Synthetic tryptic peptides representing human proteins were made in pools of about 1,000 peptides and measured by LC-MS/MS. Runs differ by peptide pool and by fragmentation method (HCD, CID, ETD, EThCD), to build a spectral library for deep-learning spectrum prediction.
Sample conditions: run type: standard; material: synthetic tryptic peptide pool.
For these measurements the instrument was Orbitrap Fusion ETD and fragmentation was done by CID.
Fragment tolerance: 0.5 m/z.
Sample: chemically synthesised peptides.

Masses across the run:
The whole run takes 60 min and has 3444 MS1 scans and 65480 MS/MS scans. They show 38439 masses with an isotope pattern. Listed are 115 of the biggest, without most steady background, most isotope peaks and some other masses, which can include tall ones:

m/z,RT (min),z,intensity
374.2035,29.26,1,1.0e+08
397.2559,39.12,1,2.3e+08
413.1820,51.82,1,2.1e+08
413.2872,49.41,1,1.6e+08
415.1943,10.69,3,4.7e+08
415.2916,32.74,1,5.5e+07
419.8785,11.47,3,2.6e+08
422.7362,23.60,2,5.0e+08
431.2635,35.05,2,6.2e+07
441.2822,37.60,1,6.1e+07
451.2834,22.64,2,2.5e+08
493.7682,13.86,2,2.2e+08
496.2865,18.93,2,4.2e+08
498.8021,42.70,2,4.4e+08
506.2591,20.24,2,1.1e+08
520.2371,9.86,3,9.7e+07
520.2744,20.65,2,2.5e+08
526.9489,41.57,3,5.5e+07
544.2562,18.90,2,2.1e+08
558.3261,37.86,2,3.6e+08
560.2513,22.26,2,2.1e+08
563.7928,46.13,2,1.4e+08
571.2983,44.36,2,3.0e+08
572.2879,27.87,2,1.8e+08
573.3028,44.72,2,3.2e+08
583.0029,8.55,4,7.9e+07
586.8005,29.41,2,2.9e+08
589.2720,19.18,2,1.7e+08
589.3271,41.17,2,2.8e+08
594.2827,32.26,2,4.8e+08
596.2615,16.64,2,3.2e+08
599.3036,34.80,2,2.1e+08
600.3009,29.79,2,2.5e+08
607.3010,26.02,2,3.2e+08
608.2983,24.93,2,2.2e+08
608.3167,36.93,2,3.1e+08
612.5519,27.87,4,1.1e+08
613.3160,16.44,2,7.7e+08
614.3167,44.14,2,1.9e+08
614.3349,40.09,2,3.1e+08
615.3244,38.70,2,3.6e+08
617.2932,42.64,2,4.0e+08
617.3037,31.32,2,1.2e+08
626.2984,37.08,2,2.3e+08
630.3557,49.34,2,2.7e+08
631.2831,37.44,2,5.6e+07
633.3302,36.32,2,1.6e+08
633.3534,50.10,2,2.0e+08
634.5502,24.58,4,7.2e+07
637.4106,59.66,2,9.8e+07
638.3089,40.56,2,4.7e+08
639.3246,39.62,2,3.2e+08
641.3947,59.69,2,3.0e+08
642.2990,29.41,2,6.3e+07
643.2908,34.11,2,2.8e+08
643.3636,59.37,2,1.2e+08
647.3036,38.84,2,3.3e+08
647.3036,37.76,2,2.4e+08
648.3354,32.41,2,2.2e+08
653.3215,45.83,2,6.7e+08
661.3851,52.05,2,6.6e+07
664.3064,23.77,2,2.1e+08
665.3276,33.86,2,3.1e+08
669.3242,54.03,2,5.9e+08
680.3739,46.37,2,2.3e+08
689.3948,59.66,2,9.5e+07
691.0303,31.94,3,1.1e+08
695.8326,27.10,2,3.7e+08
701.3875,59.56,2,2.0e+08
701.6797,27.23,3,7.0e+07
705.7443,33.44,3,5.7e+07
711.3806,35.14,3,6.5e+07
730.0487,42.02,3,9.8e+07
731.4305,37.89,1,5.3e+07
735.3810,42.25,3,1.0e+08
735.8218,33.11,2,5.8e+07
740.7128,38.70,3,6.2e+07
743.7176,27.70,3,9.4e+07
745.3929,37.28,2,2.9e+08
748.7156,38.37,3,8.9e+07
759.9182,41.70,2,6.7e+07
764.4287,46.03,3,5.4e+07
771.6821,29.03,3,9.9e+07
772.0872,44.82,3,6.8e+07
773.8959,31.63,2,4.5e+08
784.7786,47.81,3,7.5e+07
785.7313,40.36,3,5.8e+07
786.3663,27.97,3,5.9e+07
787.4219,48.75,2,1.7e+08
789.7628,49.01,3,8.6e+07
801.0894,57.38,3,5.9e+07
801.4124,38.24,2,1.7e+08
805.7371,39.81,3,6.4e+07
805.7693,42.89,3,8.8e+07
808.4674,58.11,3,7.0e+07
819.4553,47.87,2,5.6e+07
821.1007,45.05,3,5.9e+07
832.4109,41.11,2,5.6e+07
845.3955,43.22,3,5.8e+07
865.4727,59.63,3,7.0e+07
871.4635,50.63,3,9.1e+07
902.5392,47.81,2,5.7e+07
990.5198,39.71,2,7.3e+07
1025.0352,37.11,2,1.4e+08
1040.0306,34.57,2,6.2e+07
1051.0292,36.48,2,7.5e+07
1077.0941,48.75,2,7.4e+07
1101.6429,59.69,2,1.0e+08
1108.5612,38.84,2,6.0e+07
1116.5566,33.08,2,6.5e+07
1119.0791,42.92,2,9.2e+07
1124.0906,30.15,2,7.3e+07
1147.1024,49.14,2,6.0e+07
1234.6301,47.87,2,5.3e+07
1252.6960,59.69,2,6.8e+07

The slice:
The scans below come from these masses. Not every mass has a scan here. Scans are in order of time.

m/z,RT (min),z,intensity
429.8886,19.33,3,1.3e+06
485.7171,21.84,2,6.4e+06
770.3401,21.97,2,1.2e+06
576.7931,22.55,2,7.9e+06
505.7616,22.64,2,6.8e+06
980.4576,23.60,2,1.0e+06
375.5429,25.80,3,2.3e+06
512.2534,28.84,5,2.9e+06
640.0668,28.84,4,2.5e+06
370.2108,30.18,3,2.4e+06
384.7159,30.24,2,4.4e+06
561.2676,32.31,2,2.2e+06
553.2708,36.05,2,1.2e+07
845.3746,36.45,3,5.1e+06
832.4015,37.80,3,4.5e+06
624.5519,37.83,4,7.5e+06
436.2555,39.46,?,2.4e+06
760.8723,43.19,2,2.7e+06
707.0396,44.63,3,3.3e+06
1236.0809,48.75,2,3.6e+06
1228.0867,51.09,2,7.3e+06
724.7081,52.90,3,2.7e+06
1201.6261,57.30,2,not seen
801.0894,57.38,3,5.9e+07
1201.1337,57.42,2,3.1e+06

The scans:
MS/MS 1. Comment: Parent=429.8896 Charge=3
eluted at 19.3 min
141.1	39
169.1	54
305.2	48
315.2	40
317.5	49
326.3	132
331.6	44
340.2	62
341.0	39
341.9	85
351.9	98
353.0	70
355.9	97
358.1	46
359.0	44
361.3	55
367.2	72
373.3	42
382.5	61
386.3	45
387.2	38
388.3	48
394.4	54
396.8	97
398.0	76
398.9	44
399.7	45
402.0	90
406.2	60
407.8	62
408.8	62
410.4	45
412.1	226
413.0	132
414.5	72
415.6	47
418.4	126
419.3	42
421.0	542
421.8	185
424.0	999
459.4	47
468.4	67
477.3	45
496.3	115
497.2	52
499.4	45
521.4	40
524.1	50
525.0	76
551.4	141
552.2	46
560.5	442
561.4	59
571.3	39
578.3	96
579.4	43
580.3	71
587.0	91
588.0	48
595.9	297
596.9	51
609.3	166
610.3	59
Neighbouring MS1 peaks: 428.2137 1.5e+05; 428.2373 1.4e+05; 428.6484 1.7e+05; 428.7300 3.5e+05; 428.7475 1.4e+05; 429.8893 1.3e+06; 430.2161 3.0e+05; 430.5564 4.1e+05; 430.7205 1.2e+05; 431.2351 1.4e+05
Peaks accounted for:
ion	m/z
y11²⁺	560.5
b2	169.1
Peptide candidates:
1) APLAAVGM(+15.99)DGLEK (0.40)
2) APTPGPGTPAERH (0.15)

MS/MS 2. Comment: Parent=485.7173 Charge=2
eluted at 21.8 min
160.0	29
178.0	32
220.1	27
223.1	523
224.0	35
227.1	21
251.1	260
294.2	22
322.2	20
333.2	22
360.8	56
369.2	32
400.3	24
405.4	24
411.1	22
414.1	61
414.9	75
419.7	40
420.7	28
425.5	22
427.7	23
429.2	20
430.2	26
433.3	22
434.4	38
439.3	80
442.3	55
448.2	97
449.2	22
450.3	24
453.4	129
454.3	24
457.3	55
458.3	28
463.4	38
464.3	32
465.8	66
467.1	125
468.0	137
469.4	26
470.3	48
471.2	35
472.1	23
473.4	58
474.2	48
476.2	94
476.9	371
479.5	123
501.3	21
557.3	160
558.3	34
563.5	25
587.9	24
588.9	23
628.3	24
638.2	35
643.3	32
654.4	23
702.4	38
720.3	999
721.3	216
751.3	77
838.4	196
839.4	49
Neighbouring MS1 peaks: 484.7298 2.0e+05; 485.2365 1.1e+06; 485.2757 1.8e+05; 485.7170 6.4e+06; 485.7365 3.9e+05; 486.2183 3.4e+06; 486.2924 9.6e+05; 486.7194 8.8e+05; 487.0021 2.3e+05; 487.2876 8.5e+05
Peaks accounted for:
ion	m/z
y3	220.1
y4	333.2
y5	470.3
y6	557.3
y7	720.3
b2	251.1
b3	414.1
b4	501.3
b5	638.2
b6	751.3
b7	838.4
b8²⁺	448.2
y7-H2O	702.4
a2	223.1
p-H2O²⁺	476.9
y6 13C	558.3
y7 13C	721.3
b7 13C	839.4
Peptide candidates:
1) SYYSHLSGG (0.99)

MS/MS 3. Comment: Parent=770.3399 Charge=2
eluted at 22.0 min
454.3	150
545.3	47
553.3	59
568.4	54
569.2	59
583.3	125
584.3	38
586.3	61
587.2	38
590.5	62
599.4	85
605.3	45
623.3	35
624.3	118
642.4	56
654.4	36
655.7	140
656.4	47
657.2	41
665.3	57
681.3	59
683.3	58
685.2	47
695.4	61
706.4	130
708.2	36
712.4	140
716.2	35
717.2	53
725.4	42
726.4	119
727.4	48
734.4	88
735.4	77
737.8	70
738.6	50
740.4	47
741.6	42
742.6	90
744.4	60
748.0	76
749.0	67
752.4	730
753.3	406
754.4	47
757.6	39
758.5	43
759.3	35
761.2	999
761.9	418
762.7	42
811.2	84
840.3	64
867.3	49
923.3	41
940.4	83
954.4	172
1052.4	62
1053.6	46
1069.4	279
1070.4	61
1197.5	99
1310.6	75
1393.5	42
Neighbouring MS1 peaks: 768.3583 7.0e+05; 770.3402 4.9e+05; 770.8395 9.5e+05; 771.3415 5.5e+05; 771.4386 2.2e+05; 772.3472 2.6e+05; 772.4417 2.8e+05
Peaks accounted for:
ion	m/z
y4	583.3
y5	712.4
y6	840.3
y7	954.4
y8	1069.4
y9	1197.5
y9²⁺	599.4
y10	1310.6
y10²⁺	655.7
y11²⁺	706.4
b5	586.3
b11	1393.5
y8-NH3	1052.4
b5-H2O	568.4
b5-NH3	569.2
b6-NH3	683.3
b8-NH3	940.4
b4-NH3 or y3	454.3
p-H2O²⁺	761.2
y4 13C	584.3
y8 13C	1070.4
Peptide candidates:
1) QTLQDNQEEC(+57.02)FK (0.99)

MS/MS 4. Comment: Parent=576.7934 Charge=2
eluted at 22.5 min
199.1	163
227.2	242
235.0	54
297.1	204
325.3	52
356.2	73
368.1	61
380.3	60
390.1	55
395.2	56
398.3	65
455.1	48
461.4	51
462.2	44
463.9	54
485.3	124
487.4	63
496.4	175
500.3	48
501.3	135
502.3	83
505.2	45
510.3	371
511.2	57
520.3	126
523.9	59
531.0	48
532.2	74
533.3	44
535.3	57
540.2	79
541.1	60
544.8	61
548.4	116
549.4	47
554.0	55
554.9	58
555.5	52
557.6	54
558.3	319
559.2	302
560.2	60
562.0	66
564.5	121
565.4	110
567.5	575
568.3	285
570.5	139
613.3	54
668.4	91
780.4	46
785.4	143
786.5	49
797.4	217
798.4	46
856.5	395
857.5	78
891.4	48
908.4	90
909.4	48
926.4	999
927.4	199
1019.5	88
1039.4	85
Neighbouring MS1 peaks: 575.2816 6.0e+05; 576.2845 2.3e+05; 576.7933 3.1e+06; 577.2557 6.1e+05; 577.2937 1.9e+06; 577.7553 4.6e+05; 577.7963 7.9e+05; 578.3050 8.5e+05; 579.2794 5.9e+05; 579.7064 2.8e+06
Peaks accounted for:
ion	m/z
y2	297.1
y3	368.1
y5	540.2
y6	668.4
y7	797.4
y8	926.4
y9	1039.4
y9²⁺	520.3
b2	227.2
b3	356.2
b4	485.3
b5	613.3
b7	785.4
b8	856.5
b9	1019.5
b9²⁺	510.3
y7-NH3	780.4
y8-H2O	908.4
a2	199.1
p-H2O²⁺	567.5
b7 13C	786.5
y7 13C	798.4
b8 13C	857.5
y8 13C	927.4
Peptide candidates:
1) ILEEKTAAYD (0.99)

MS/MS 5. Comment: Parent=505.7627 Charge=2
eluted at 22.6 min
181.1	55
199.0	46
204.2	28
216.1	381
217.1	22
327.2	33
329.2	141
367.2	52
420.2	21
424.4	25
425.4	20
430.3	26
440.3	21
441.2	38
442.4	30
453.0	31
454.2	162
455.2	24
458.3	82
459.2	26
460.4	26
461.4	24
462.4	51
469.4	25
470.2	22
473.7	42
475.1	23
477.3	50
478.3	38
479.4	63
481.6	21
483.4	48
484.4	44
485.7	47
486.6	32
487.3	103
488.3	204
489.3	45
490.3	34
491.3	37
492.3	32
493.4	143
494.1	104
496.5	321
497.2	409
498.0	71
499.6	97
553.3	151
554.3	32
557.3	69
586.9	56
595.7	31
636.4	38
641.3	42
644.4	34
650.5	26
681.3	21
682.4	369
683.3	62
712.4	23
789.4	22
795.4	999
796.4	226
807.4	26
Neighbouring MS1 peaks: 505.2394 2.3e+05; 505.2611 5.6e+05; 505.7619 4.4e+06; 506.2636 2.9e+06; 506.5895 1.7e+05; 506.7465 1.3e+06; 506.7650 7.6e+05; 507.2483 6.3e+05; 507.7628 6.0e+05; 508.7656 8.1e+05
Peaks accounted for:
ion	m/z
y2	204.2
y3	367.2
y4	454.2
y5	553.3
y6	682.4
y7	795.4
b2	216.1
b3	329.2
b4	458.3
b5	557.3
b6	644.4
b7	807.4
b2-NH3	199.0
b4-H2O	440.3
b4-NH3	441.2
b7-H2O	789.4
p-H2O²⁺	497.2
y4 13C	455.2
b4 13C	459.2
y5 13C	554.3
y6 13C	683.3
y7 13C	796.4
Peptide candidates:
1) SQLEVSYGK (0.99)

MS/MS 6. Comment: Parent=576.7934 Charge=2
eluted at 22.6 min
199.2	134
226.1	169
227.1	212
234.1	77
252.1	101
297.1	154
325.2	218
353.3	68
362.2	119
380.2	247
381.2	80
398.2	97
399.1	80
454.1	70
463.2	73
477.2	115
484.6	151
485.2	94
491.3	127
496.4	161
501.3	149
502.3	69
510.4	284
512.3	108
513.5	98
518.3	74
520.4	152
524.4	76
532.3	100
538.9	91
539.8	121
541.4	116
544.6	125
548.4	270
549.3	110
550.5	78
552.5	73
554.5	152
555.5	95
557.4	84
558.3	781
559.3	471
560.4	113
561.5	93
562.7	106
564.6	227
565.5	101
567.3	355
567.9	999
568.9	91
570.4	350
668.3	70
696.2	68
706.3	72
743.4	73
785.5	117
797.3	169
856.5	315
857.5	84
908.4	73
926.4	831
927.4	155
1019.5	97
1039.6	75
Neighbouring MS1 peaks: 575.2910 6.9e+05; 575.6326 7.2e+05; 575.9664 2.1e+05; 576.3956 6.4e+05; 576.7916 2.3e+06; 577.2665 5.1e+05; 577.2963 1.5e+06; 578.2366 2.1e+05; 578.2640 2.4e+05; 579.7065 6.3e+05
The same precursor as scan 4 and at about the same time. The peaks in common include scan 4's b9, b9²⁺, y2, y6, y7, y8, y9 and y9²⁺.
Peaks accounted for:
ion	m/z
y2	297.1
y6	668.3
y7	797.3
y8	926.4
y9	1039.6
y9²⁺	520.4
b2	227.1
b4	485.2
b7	785.5
b8	856.5
b9	1019.5
b9²⁺	510.4
y8-H2O	908.4
a2	199.2
p-H2O²⁺	567.9
b8 13C	857.5
y8 13C	927.4
Peptide candidates:
1) ILEEKTAAYD (0.99)

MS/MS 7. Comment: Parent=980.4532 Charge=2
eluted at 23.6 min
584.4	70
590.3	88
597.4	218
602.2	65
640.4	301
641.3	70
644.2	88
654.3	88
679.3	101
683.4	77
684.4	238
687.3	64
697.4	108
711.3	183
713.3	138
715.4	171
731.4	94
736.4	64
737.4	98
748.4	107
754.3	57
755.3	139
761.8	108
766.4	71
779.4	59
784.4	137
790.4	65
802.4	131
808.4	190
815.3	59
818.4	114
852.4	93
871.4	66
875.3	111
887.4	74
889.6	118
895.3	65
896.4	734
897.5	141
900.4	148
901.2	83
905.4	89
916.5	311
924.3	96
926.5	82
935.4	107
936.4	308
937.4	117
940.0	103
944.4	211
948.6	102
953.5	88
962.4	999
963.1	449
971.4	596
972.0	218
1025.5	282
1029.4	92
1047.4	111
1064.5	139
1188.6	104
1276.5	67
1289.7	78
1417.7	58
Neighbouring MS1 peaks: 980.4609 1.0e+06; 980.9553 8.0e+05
Peaks accounted for:
ion	m/z
y5	597.4
y6	684.4
y8	896.4
y9	1025.5
y10	1188.6
y11	1289.7
y12	1417.7
y15²⁺	852.4
y16²⁺	916.5
b8	935.4
b9	1064.5
b11	1276.5
b6-NH3	654.3
b7-H2O	754.3
b7-NH3	755.3
b9-NH3	1047.4
p-H2O²⁺	971.4
y8 13C	897.5
Peptide candidates:
1) QQGTQQTYEPDSPPEVR (0.99)

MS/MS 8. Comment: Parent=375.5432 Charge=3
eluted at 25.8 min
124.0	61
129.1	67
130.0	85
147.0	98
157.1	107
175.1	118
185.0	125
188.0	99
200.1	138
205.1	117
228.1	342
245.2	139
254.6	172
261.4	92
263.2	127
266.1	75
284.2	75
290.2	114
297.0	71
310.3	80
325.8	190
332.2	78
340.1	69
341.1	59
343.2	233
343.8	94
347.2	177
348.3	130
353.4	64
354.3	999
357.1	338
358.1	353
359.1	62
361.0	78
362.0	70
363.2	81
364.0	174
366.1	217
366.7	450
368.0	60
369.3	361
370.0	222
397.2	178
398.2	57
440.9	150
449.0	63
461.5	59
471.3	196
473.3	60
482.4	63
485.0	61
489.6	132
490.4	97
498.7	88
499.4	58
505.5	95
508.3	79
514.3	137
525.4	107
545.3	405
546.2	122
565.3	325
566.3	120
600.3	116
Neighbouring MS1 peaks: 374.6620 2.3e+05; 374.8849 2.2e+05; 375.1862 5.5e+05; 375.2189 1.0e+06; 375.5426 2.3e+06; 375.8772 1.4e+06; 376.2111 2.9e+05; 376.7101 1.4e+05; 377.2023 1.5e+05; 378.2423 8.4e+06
Peaks accounted for:
ion	m/z
y1	147.0
y2	284.2
y3	397.2
y4	525.4
y4²⁺	263.2
y7²⁺	440.9
y8²⁺	514.3
b2	245.2
b3	358.1
b4	471.3
b5	600.3
b8²⁺	489.6
y1-H2O	129.1
y2-H2O	266.1
b3-H2O	340.1
b3 13C	359.1
y3 13C	398.2
Peptide candidates:
1) PM(+15.99)LLEQIHK (0.99)

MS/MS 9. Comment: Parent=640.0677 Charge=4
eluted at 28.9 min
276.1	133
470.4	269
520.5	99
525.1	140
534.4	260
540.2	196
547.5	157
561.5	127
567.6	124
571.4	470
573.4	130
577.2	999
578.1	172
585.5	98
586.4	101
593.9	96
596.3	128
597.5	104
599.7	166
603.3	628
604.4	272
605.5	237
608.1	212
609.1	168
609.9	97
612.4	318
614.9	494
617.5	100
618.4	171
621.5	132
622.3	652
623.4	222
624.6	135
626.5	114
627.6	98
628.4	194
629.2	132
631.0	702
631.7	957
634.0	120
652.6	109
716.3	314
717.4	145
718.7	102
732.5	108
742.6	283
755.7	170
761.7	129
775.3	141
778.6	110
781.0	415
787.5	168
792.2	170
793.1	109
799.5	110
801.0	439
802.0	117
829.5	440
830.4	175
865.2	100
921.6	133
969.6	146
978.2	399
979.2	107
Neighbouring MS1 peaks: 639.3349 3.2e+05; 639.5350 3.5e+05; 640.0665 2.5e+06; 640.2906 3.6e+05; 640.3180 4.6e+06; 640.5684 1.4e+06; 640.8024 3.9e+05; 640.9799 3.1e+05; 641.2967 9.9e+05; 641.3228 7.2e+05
Peaks accounted for:
ion	m/z
y2	276.1
y5	603.3
y6	716.3
y7	829.5
y13²⁺	787.5
y20³⁺	781.0
b13²⁺	732.5
b14²⁺	801.0
b15²⁺	865.2
b15³⁺	577.2
b16²⁺	921.6
b16³⁺	614.9
b17²⁺	978.2
y12²⁺ or b19³⁺	718.7
y5 13C	604.4
y6 13C	717.4
y7 13C	830.4
Peptide candidates:
1) C(+57.02)GDSLNHSLHLTQHQIIPTEEK (0.99)

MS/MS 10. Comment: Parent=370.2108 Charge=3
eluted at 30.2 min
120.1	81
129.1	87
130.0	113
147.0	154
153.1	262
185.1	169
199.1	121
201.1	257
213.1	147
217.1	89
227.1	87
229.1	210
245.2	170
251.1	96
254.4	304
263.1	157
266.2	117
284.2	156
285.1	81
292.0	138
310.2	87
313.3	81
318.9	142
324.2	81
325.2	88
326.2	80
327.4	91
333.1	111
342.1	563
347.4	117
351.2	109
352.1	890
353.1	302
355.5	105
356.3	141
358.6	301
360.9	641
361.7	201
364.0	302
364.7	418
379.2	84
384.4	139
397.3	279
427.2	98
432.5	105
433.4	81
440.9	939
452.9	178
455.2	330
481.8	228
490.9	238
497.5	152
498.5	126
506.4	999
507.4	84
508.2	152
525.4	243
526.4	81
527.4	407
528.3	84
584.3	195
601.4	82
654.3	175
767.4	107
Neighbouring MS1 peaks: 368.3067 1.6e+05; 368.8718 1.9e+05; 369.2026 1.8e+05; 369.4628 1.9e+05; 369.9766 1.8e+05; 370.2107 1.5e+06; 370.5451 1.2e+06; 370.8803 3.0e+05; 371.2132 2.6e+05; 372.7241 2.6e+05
Relative to scan 8, the neutral mass is about 16.00 Da lighter. The peaks in common include that scan's y1, y2, y3, y4, y4²⁺ and y7²⁺. Moved by the same mass, divided by the ion's charge: that scan's b2 to 229.1, b3 to 342.1, b4 to 455.2, b5 to 584.3, b8²⁺ to 481.8.
Peaks accounted for:
ion	m/z
y1	147.0
y2	284.2
y3	397.3
y4	525.4
y4²⁺	263.1
y5	654.3
y6	767.4
y6²⁺	384.4
y7²⁺	440.9
y8²⁺	506.4
b2	229.1
b3	342.1
b4	455.2
b5	584.3
b8²⁺	481.8
y1-H2O	129.1
y2-H2O	266.2
y3-H2O	379.2
b3-H2O	324.2
a2	201.1
y4 13C	526.4
Peptide candidates:
1) PMLLEQIHK (0.99)

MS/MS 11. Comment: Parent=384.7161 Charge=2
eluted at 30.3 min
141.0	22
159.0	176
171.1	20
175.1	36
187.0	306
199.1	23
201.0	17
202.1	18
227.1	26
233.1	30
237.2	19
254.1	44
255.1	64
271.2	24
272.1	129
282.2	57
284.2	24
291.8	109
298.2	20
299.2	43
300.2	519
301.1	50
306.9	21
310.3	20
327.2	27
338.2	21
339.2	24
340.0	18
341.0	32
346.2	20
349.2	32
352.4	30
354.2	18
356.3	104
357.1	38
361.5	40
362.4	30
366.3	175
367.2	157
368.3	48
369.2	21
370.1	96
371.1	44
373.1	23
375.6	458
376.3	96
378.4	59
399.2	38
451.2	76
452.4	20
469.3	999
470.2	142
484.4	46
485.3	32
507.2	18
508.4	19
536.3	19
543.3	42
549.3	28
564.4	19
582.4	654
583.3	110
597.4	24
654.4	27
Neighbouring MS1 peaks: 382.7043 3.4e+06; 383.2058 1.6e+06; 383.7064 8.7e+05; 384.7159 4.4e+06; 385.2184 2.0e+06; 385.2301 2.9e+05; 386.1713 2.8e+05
Peaks accounted for:
ion	m/z
y2	233.1
y3	370.1
y4	469.3
y5	582.4
y5²⁺	291.8
b2	187.0
b3	300.2
b4	399.2
b5	536.3
y4-H2O	451.2
b3-H2O	282.2
a2	159.0
a3	272.1
p-H2O²⁺	375.6
y4-H2O 13C	452.4
y4 13C	470.2
y5 13C	583.3
Peptide candidates:
1) DAIVHTL (0.98)

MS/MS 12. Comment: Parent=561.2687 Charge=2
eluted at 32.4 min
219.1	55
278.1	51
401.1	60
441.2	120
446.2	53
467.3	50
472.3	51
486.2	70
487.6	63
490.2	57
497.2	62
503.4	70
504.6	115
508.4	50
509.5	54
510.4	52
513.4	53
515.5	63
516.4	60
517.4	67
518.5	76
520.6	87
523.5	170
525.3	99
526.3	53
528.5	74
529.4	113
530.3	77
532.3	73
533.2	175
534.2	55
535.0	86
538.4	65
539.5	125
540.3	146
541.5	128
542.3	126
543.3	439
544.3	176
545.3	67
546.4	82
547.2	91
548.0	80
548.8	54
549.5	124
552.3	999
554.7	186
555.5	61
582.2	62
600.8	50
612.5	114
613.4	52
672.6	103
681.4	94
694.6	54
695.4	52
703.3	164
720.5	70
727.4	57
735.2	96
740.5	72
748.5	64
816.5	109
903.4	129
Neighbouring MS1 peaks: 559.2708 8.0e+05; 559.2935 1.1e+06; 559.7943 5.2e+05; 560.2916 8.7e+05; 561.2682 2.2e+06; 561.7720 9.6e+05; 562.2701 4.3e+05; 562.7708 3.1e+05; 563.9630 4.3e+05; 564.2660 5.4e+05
Peaks accounted for:
ion	m/z
y4	441.2
y5	540.3
y6	703.3
y7	816.5
y8	903.4
b2	219.1
b5	582.2
b6	681.4
b4-H2O	401.1
a3	278.1
p-H2O²⁺	552.3
Peptide candidates:
1) M(+15.99)ASLYVGDLH (0.99)

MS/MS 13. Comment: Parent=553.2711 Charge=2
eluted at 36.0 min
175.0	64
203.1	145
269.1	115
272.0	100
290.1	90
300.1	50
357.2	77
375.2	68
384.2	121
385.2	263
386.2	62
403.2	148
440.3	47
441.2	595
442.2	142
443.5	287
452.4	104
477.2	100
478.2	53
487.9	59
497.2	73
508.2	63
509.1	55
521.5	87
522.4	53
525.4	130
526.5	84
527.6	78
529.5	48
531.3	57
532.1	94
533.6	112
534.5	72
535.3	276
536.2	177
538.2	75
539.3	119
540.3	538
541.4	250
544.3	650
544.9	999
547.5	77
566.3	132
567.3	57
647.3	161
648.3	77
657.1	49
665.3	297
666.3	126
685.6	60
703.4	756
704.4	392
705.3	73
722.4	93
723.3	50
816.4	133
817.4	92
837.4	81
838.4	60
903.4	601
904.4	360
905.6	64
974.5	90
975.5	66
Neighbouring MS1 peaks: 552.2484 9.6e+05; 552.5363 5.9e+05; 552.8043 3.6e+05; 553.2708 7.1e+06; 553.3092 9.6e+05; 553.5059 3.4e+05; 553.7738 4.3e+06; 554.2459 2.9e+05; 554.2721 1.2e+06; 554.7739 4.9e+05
Against scan 12, the neutral mass is about 16.00 Da lighter. Recurring here: scan 12's y4, y5, y6, y7 and y8. Moved by the same mass: that scan's b2 to 203.1, b5 to 566.3, b6 to 665.3.
Peaks accounted for:
ion	m/z
y2	269.1
y3	384.2
y4	441.2
y5	540.3
y6	703.4
y7	816.4
y8	903.4
y8²⁺	452.4
y9	974.5
y9²⁺	487.9
b2	203.1
b3	290.1
b4	403.2
b5	566.3
b6	665.3
b7	722.4
b8	837.4
b3-H2O	272.0
b4-H2O	385.2
b6-H2O	647.3
a2	175.0
a4	375.2
p-H2O²⁺	544.3
y4 13C	442.2
y5 13C	541.4
b5 13C	567.3
b6-H2O 13C	648.3
b6 13C	666.3
y6 13C	704.4
b7 13C	723.3
y8 13C	904.4
y9 13C	975.5
Peptide candidates:
1) MASLYVGDLH (0.99)

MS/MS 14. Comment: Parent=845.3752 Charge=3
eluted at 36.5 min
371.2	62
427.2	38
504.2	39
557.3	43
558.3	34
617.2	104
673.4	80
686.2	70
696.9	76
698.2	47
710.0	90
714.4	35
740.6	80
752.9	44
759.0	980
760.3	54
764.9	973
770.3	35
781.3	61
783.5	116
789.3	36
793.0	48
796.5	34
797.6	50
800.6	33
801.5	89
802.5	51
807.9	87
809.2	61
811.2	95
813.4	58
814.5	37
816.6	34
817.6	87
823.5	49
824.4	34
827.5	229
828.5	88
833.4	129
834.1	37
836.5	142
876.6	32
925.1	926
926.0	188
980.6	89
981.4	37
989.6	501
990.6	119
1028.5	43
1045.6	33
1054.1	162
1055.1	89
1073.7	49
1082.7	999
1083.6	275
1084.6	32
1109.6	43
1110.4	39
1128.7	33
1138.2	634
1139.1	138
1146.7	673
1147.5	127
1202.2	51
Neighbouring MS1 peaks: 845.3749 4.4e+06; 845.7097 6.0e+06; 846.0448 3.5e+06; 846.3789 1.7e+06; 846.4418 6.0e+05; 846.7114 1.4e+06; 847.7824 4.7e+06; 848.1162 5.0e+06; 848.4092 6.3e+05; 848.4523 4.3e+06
Peaks accounted for:
ion	m/z
y7	797.6
y12²⁺	710.0
y14²⁺	876.6
y15²⁺	925.1
y15³⁺	617.2
y16²⁺	989.6
y17²⁺	1054.1
y18²⁺	1082.7
y19²⁺	1146.7
y19³⁺	764.9
y20³⁺	807.9
b3	371.2
b5	557.3
b6	686.2
y16-H2O²⁺	980.6
y13²⁺ or b7	783.5
Peptide candidates:
1) LEQGEEPWFSEEEFSNQSHPK (0.99)

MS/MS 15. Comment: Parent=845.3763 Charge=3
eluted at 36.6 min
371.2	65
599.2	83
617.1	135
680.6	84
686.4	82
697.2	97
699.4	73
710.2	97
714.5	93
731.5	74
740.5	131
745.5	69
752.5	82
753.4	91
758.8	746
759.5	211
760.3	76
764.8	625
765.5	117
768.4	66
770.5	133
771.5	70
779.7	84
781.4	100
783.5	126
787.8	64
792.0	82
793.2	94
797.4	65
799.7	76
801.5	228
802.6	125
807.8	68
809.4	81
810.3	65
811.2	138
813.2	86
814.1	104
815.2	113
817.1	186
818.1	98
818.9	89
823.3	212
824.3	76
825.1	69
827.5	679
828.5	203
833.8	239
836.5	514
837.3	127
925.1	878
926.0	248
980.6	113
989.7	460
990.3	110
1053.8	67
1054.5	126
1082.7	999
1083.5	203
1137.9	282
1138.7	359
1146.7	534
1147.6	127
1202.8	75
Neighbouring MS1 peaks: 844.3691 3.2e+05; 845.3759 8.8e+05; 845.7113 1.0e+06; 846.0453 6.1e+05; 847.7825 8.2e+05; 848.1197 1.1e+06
Same precursor as scan 14 and at about the same time. The peaks in common include that scan's y15²⁺, y15³⁺, y16²⁺, y17²⁺, y18²⁺, y19²⁺, y19³⁺ and y20³⁺.
Peaks accounted for:
ion	m/z
y7	797.4
y15²⁺	925.1
y15³⁺	617.1
y16²⁺	989.7
y17²⁺	1053.8
y18²⁺	1082.7
y19²⁺	1146.7
y19³⁺	764.8
y20³⁺	807.8
b3	371.2
b6	686.4
b12²⁺	731.5
y12²⁺ or y6	710.2
y13²⁺ or b7	783.5
Peptide candidates:
1) LEQGEEPWFSEEEFSNQSHPK (0.90)

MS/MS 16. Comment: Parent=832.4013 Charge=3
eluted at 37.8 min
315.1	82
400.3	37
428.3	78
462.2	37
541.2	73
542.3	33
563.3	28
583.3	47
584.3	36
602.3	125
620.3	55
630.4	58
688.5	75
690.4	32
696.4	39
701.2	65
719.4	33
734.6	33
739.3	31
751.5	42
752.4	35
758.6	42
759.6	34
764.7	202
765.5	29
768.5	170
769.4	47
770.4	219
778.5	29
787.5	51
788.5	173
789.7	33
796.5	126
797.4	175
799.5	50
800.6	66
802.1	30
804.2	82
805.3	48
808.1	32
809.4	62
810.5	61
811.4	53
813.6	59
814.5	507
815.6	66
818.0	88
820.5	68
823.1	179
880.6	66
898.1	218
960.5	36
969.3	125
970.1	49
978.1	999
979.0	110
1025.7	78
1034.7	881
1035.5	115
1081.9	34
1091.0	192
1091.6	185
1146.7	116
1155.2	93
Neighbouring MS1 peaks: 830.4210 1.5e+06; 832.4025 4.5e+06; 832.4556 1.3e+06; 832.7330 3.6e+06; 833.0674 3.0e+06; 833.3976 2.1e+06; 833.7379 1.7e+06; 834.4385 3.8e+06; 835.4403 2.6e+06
Peaks accounted for:
ion	m/z
y5	583.3
y6	696.4
y8	880.6
y11²⁺	602.3
y13²⁺	688.5
y14²⁺	768.5
y15²⁺	818.0
y16²⁺	898.1
y17²⁺	978.1
y18²⁺	1034.7
y19²⁺	1091.0
y20²⁺	1155.2
y20³⁺	770.4
b3	315.1
b5	541.2
b6	701.2
b8	960.5
b20²⁺	1146.7
y17-H2O²⁺ or y17-NH3²⁺	969.3
b5 13C	542.3
Peptide candidates:
1) GEQIIC(+57.02)C(+57.02)VC(+57.02)GDHSVALLHLEGK (0.99)

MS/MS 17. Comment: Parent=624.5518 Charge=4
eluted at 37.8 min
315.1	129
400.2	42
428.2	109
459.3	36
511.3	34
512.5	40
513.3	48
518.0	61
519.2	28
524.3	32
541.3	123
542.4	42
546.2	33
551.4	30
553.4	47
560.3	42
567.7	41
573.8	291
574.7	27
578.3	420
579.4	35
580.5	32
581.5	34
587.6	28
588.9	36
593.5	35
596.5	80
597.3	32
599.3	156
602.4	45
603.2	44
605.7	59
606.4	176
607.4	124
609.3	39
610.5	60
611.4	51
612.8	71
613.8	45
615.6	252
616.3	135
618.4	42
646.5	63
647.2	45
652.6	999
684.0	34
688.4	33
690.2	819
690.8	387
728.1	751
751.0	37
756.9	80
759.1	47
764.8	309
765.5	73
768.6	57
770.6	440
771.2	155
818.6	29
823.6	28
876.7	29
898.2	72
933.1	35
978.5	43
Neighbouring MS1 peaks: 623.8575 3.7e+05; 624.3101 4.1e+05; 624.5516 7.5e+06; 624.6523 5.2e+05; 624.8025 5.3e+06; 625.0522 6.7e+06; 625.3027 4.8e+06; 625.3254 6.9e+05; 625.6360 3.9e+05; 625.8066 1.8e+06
Same neutral mass as scan 16, in a different charge state and at about the same time. The peaks in common include scan 16's b3, b5, y11²⁺, y13²⁺ and y20³⁺.
Peaks accounted for:
ion	m/z
y11²⁺	602.4
y13²⁺	688.4
y16³⁺	599.3
y17³⁺	652.6
y18³⁺	690.2
y19³⁺	728.1
y20³⁺	770.6
b3	315.1
b4	428.2
b5	541.3
b20³⁺	764.8
b5 13C	542.4
Peptide candidates:
1) GEQIIC(+57.02)C(+57.02)VC(+57.02)GDHSVALLHLEGK (0.99)

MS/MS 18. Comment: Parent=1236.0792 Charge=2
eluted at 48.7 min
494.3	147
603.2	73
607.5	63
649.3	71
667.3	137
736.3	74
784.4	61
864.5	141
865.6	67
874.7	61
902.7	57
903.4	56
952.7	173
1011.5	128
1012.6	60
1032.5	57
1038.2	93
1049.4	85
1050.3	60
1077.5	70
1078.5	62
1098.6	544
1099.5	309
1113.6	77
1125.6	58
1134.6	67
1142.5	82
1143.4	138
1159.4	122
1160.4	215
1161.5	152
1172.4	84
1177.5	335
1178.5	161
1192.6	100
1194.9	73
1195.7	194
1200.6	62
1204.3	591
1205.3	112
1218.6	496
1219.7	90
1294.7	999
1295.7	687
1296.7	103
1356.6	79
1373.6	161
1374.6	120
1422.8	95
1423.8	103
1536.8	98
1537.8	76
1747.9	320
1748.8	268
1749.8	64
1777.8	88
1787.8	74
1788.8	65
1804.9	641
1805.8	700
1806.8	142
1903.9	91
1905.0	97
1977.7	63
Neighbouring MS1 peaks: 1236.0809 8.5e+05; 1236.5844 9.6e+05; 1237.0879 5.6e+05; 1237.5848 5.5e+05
Peaks accounted for:
ion	m/z
y4	494.3
y5	607.5
y6	736.3
y7	864.5
y8	1011.5
y9	1098.6
y11	1294.7
y12	1422.8
y13	1536.8
y15	1747.9
y15²⁺	874.7
y16	1804.9
y17	1903.9
y17²⁺	952.7
b6	667.3
b10	1049.4
b11	1177.5
b13	1373.6
y16-NH3	1787.8
b6-H2O	649.3
b10-NH3	1032.5
b11-H2O	1159.4
b11-NH3	1160.4
b13-NH3	1356.6
y7 13C	865.6
y8 13C	1012.6
b10 13C	1050.3
y9 13C	1099.5
b11-NH3 13C	1161.5
b11 13C	1178.5
y11 13C	1295.7
b13 13C	1374.6
y12 13C	1423.8
y13 13C	1537.8
y15 13C	1748.8
y16-NH3 13C	1788.8
y16 13C	1805.8
y17 13C	1905.0
Peptide candidates:
1) M(+15.99)GFTDVGPNNQPVSFQEIFEAK (0.99)

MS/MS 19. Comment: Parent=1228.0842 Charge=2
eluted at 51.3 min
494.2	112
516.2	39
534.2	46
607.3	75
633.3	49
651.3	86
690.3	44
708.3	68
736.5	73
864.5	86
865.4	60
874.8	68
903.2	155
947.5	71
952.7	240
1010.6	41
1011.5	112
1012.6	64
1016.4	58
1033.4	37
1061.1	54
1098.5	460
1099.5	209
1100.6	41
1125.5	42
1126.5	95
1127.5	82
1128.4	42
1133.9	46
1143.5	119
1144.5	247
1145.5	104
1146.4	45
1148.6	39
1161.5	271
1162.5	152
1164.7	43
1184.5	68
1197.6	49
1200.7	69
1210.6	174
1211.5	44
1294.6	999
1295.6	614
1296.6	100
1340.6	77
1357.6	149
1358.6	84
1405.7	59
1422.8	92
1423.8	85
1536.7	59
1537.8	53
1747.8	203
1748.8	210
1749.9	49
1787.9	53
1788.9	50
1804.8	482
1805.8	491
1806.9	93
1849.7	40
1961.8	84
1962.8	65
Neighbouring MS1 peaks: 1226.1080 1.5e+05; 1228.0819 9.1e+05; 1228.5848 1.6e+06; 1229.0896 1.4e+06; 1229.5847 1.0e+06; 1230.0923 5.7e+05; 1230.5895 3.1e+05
Against scan 18, this peptide measures about 15.99 Da lighter. The peaks in common include that scan's y8, y9, y11, y12, y13, y15, y16 and y17²⁺. Moved by the same mass: that scan's b6 to 651.3, b10 to 1033.4, b11 to 1161.5, b13 to 1357.6.
Peaks accounted for:
ion	m/z
y4	494.2
y5	607.3
y6	736.5
y7	864.5
y8	1011.5
y9	1098.5
y10	1197.6
y11	1294.6
y12	1422.8
y13	1536.7
y15	1747.8
y16	1804.8
y16²⁺	903.2
y17²⁺	952.7
b6	651.3
b7	708.3
b10	1033.4
b11	1161.5
b13	1357.6
b18	1961.8
y12-NH3	1405.7
y16-NH3	1787.9
b5-H2O	534.2
b6-H2O	633.3
b7-H2O	690.3
b10-NH3	1016.4
b11-H2O	1143.5
b11-NH3	1144.5
b13-NH3	1340.6
y7 13C	865.4
y8 13C	1012.6
y9 13C	1099.5
b11-NH3 13C	1145.5
b11 13C	1162.5
y11 13C	1295.6
b13 13C	1358.6
y12 13C	1423.8
y13 13C	1537.8
y15 13C	1748.8
y16-NH3 13C	1788.9
y16 13C	1805.8
b18 13C	1962.8
Peptide candidates:
1) MGFTDVGPNNQPVSFQEIFEAK (0.99)

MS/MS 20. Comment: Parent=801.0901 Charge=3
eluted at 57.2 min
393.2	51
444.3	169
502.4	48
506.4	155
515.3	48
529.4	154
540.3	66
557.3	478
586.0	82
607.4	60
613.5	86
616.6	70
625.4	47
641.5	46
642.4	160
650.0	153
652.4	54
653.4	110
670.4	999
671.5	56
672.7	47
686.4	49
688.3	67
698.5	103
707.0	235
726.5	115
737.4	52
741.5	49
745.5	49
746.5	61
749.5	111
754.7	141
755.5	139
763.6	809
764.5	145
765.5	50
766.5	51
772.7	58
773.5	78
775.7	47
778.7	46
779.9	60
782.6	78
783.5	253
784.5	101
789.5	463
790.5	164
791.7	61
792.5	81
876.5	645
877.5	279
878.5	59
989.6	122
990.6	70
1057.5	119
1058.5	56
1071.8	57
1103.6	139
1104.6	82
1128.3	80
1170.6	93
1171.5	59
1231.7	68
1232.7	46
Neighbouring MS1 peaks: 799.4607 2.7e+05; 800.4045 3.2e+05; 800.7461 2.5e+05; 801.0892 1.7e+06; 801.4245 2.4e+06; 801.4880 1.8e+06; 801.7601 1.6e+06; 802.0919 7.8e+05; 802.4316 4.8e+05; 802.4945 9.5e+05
Peaks accounted for:
ion	m/z
y7	789.5
y8	876.5
y9	989.6
y10	1103.6
y11	1231.7
y11²⁺	616.6
b10	1057.5
b10²⁺	529.4
b11	1170.6
b11²⁺	586.0
b12²⁺	650.0
b13²⁺	707.0
b14²⁺	763.6
b21²⁺	1128.3
y11-H2O²⁺	607.4
y7 13C	790.5
y8 13C	877.5
y9 13C	990.6
b10 13C	1058.5
y10 13C	1104.6
b11 13C	1171.5
y11 13C	1232.7
Peptide candidates:
1) ANYSHAADNILQNLSPLTAFLK (0.90)

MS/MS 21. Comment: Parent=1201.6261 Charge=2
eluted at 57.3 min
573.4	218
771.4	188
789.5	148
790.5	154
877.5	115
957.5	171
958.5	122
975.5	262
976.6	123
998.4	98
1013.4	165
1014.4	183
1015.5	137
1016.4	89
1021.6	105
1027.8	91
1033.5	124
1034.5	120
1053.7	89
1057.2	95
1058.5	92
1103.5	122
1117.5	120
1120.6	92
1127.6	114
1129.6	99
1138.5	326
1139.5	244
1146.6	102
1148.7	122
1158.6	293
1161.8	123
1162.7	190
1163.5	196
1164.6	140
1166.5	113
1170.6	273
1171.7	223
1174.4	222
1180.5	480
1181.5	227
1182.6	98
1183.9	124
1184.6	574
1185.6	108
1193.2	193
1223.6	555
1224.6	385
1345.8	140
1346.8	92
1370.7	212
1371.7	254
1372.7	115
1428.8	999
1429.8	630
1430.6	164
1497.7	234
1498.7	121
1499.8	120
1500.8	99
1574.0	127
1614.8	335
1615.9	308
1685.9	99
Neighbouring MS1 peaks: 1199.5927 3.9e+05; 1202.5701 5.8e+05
Peaks accounted for:
ion	m/z
y16	1685.9
b15	1428.8
y8-NH3	957.5
y9-NH3	1058.5
y10-H2O	1170.6
b11-NH3	1013.4
y4 or b5	573.4
y8-NH3 13C	958.5
y10-H2O 13C	1171.7
b15 13C	1429.8
Peptide candidates:
1) LQSEDGSGKGAALITAVAC(+57.02)RIRE (0.40)

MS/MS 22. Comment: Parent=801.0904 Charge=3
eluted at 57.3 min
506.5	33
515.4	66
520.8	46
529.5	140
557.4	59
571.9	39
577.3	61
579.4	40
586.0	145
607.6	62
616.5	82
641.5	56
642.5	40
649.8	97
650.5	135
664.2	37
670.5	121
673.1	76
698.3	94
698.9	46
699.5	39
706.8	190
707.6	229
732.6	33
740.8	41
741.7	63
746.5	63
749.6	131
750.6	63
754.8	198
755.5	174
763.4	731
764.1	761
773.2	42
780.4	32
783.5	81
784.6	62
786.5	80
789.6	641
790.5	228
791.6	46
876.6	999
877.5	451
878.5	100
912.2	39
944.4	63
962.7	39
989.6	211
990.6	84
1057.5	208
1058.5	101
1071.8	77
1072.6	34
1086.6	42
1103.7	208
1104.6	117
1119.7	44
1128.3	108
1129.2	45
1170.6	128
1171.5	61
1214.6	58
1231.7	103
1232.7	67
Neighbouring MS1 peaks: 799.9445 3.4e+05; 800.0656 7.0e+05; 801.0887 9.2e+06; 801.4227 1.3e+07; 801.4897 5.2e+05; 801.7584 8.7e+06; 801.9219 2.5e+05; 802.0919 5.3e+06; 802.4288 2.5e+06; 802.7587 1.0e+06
The same precursor as scan 20 and at about the same time. Shared peaks include scan 20's b14²⁺, b21²⁺, y7, y8, y9, y10, y11 and y11²⁺.
Peaks accounted for:
ion	m/z
y5	579.4
y7	789.6
y8	876.6
y9	989.6
y10	1103.7
y11	1231.7
y11²⁺	616.5
y12²⁺	673.1
y14²⁺	786.5
b9	944.4
b10	1057.5
b10²⁺	529.5
b11	1170.6
b11²⁺	586.0
b12²⁺	649.8
b13²⁺	706.8
b14²⁺	763.4
b18²⁺	962.7
b21²⁺	1128.3
y10-NH3	1086.6
y7 13C	790.5
y8 13C	877.5
y9 13C	990.6
b10 13C	1058.5
y10 13C	1104.6
b11 13C	1171.5
y11 13C	1232.7
Peptide candidates:
1) ANYSHAADNILQNLSPLTAFLK (0.99)

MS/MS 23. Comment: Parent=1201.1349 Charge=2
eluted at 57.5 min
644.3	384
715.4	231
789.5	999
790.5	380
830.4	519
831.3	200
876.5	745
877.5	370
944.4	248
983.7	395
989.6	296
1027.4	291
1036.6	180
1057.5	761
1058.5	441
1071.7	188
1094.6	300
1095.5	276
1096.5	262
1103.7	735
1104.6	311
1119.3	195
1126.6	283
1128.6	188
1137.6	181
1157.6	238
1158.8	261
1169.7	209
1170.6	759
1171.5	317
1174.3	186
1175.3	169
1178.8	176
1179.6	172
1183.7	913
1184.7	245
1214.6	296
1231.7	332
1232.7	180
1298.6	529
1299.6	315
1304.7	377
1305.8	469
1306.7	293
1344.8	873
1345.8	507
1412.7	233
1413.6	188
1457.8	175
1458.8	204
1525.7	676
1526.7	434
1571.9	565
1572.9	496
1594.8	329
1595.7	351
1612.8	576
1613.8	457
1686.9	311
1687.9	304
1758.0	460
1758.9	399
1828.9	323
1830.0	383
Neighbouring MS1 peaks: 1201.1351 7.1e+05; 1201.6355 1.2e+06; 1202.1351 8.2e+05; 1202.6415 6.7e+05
Same neutral mass as scan 22, in a different charge state and at about the same time. Recurring here: that scan's b9, b10, b11, y7, y8, y9, y10 and y11.
Peaks accounted for:
ion	m/z
y7	789.5
y8	876.5
y9	989.6
y10	1103.7
y11	1231.7
y12	1344.8
y13	1457.8
y14	1571.9
y15	1686.9
y16	1758.0
y17	1828.9
y18²⁺	983.7
y19²⁺	1027.4
b6	644.3
b7	715.4
b8	830.4
b9	944.4
b10	1057.5
b11	1170.6
b12	1298.6
b13	1412.7
b14	1525.7
b15	1612.8
b20²⁺	1071.7
y11-NH3	1214.6
b15-H2O	1594.8
y7 13C	790.5
b8 13C	831.3
y8 13C	877.5
b10 13C	1058.5
y10 13C	1104.6
b11 13C	1171.5
y11 13C	1232.7
b12 13C	1299.6
y12 13C	1345.8
b13 13C	1413.6
b14 13C	1526.7
y14 13C	1572.9
b15 13C	1613.8
y15 13C	1687.9
y16 13C	1758.9
y17 13C	1830.0
Peptide candidates:
1) ANYSHAADNILQNLSPLTAFLK (0.99)

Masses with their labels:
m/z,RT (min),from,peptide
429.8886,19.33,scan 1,APLAAVGM(+15.99)DGLEK (only a guess)
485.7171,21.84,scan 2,SYYSHLSGG
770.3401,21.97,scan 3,QTLQDNQEEC(+57.02)FK
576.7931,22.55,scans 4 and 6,ILEEKTAAYD
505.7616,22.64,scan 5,SQLEVSYGK
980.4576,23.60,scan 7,QQGTQQTYEPDSPPEVR
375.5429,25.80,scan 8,PM(+15.99)LLEQIHK
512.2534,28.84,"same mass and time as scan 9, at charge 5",C(+57.02)GDSLNHSLHLTQHQIIPTEEK
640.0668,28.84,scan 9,C(+57.02)GDSLNHSLHLTQHQIIPTEEK
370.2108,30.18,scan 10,PMLLEQIHK
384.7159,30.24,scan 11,DAIVHTL
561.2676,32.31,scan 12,M(+15.99)ASLYVGDLH
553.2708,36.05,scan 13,MASLYVGDLH
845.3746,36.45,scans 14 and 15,LEQGEEPWFSEEEFSNQSHPK
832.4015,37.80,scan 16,GEQIIC(+57.02)C(+57.02)VC(+57.02)GDHSVALLHLEGK
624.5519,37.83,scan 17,GEQIIC(+57.02)C(+57.02)VC(+57.02)GDHSVALLHLEGK
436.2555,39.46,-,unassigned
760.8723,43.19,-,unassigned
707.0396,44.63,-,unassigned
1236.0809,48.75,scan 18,M(+15.99)GFTDVGPNNQPVSFQEIFEAK
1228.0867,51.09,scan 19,MGFTDVGPNNQPVSFQEIFEAK
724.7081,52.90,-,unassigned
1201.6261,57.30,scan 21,LQSEDGSGKGAALITAVAC(+57.02)RIRE (only a guess)
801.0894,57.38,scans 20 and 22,ANYSHAADNILQNLSPLTAFLK
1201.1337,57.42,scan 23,ANYSHAADNILQNLSPLTAFLK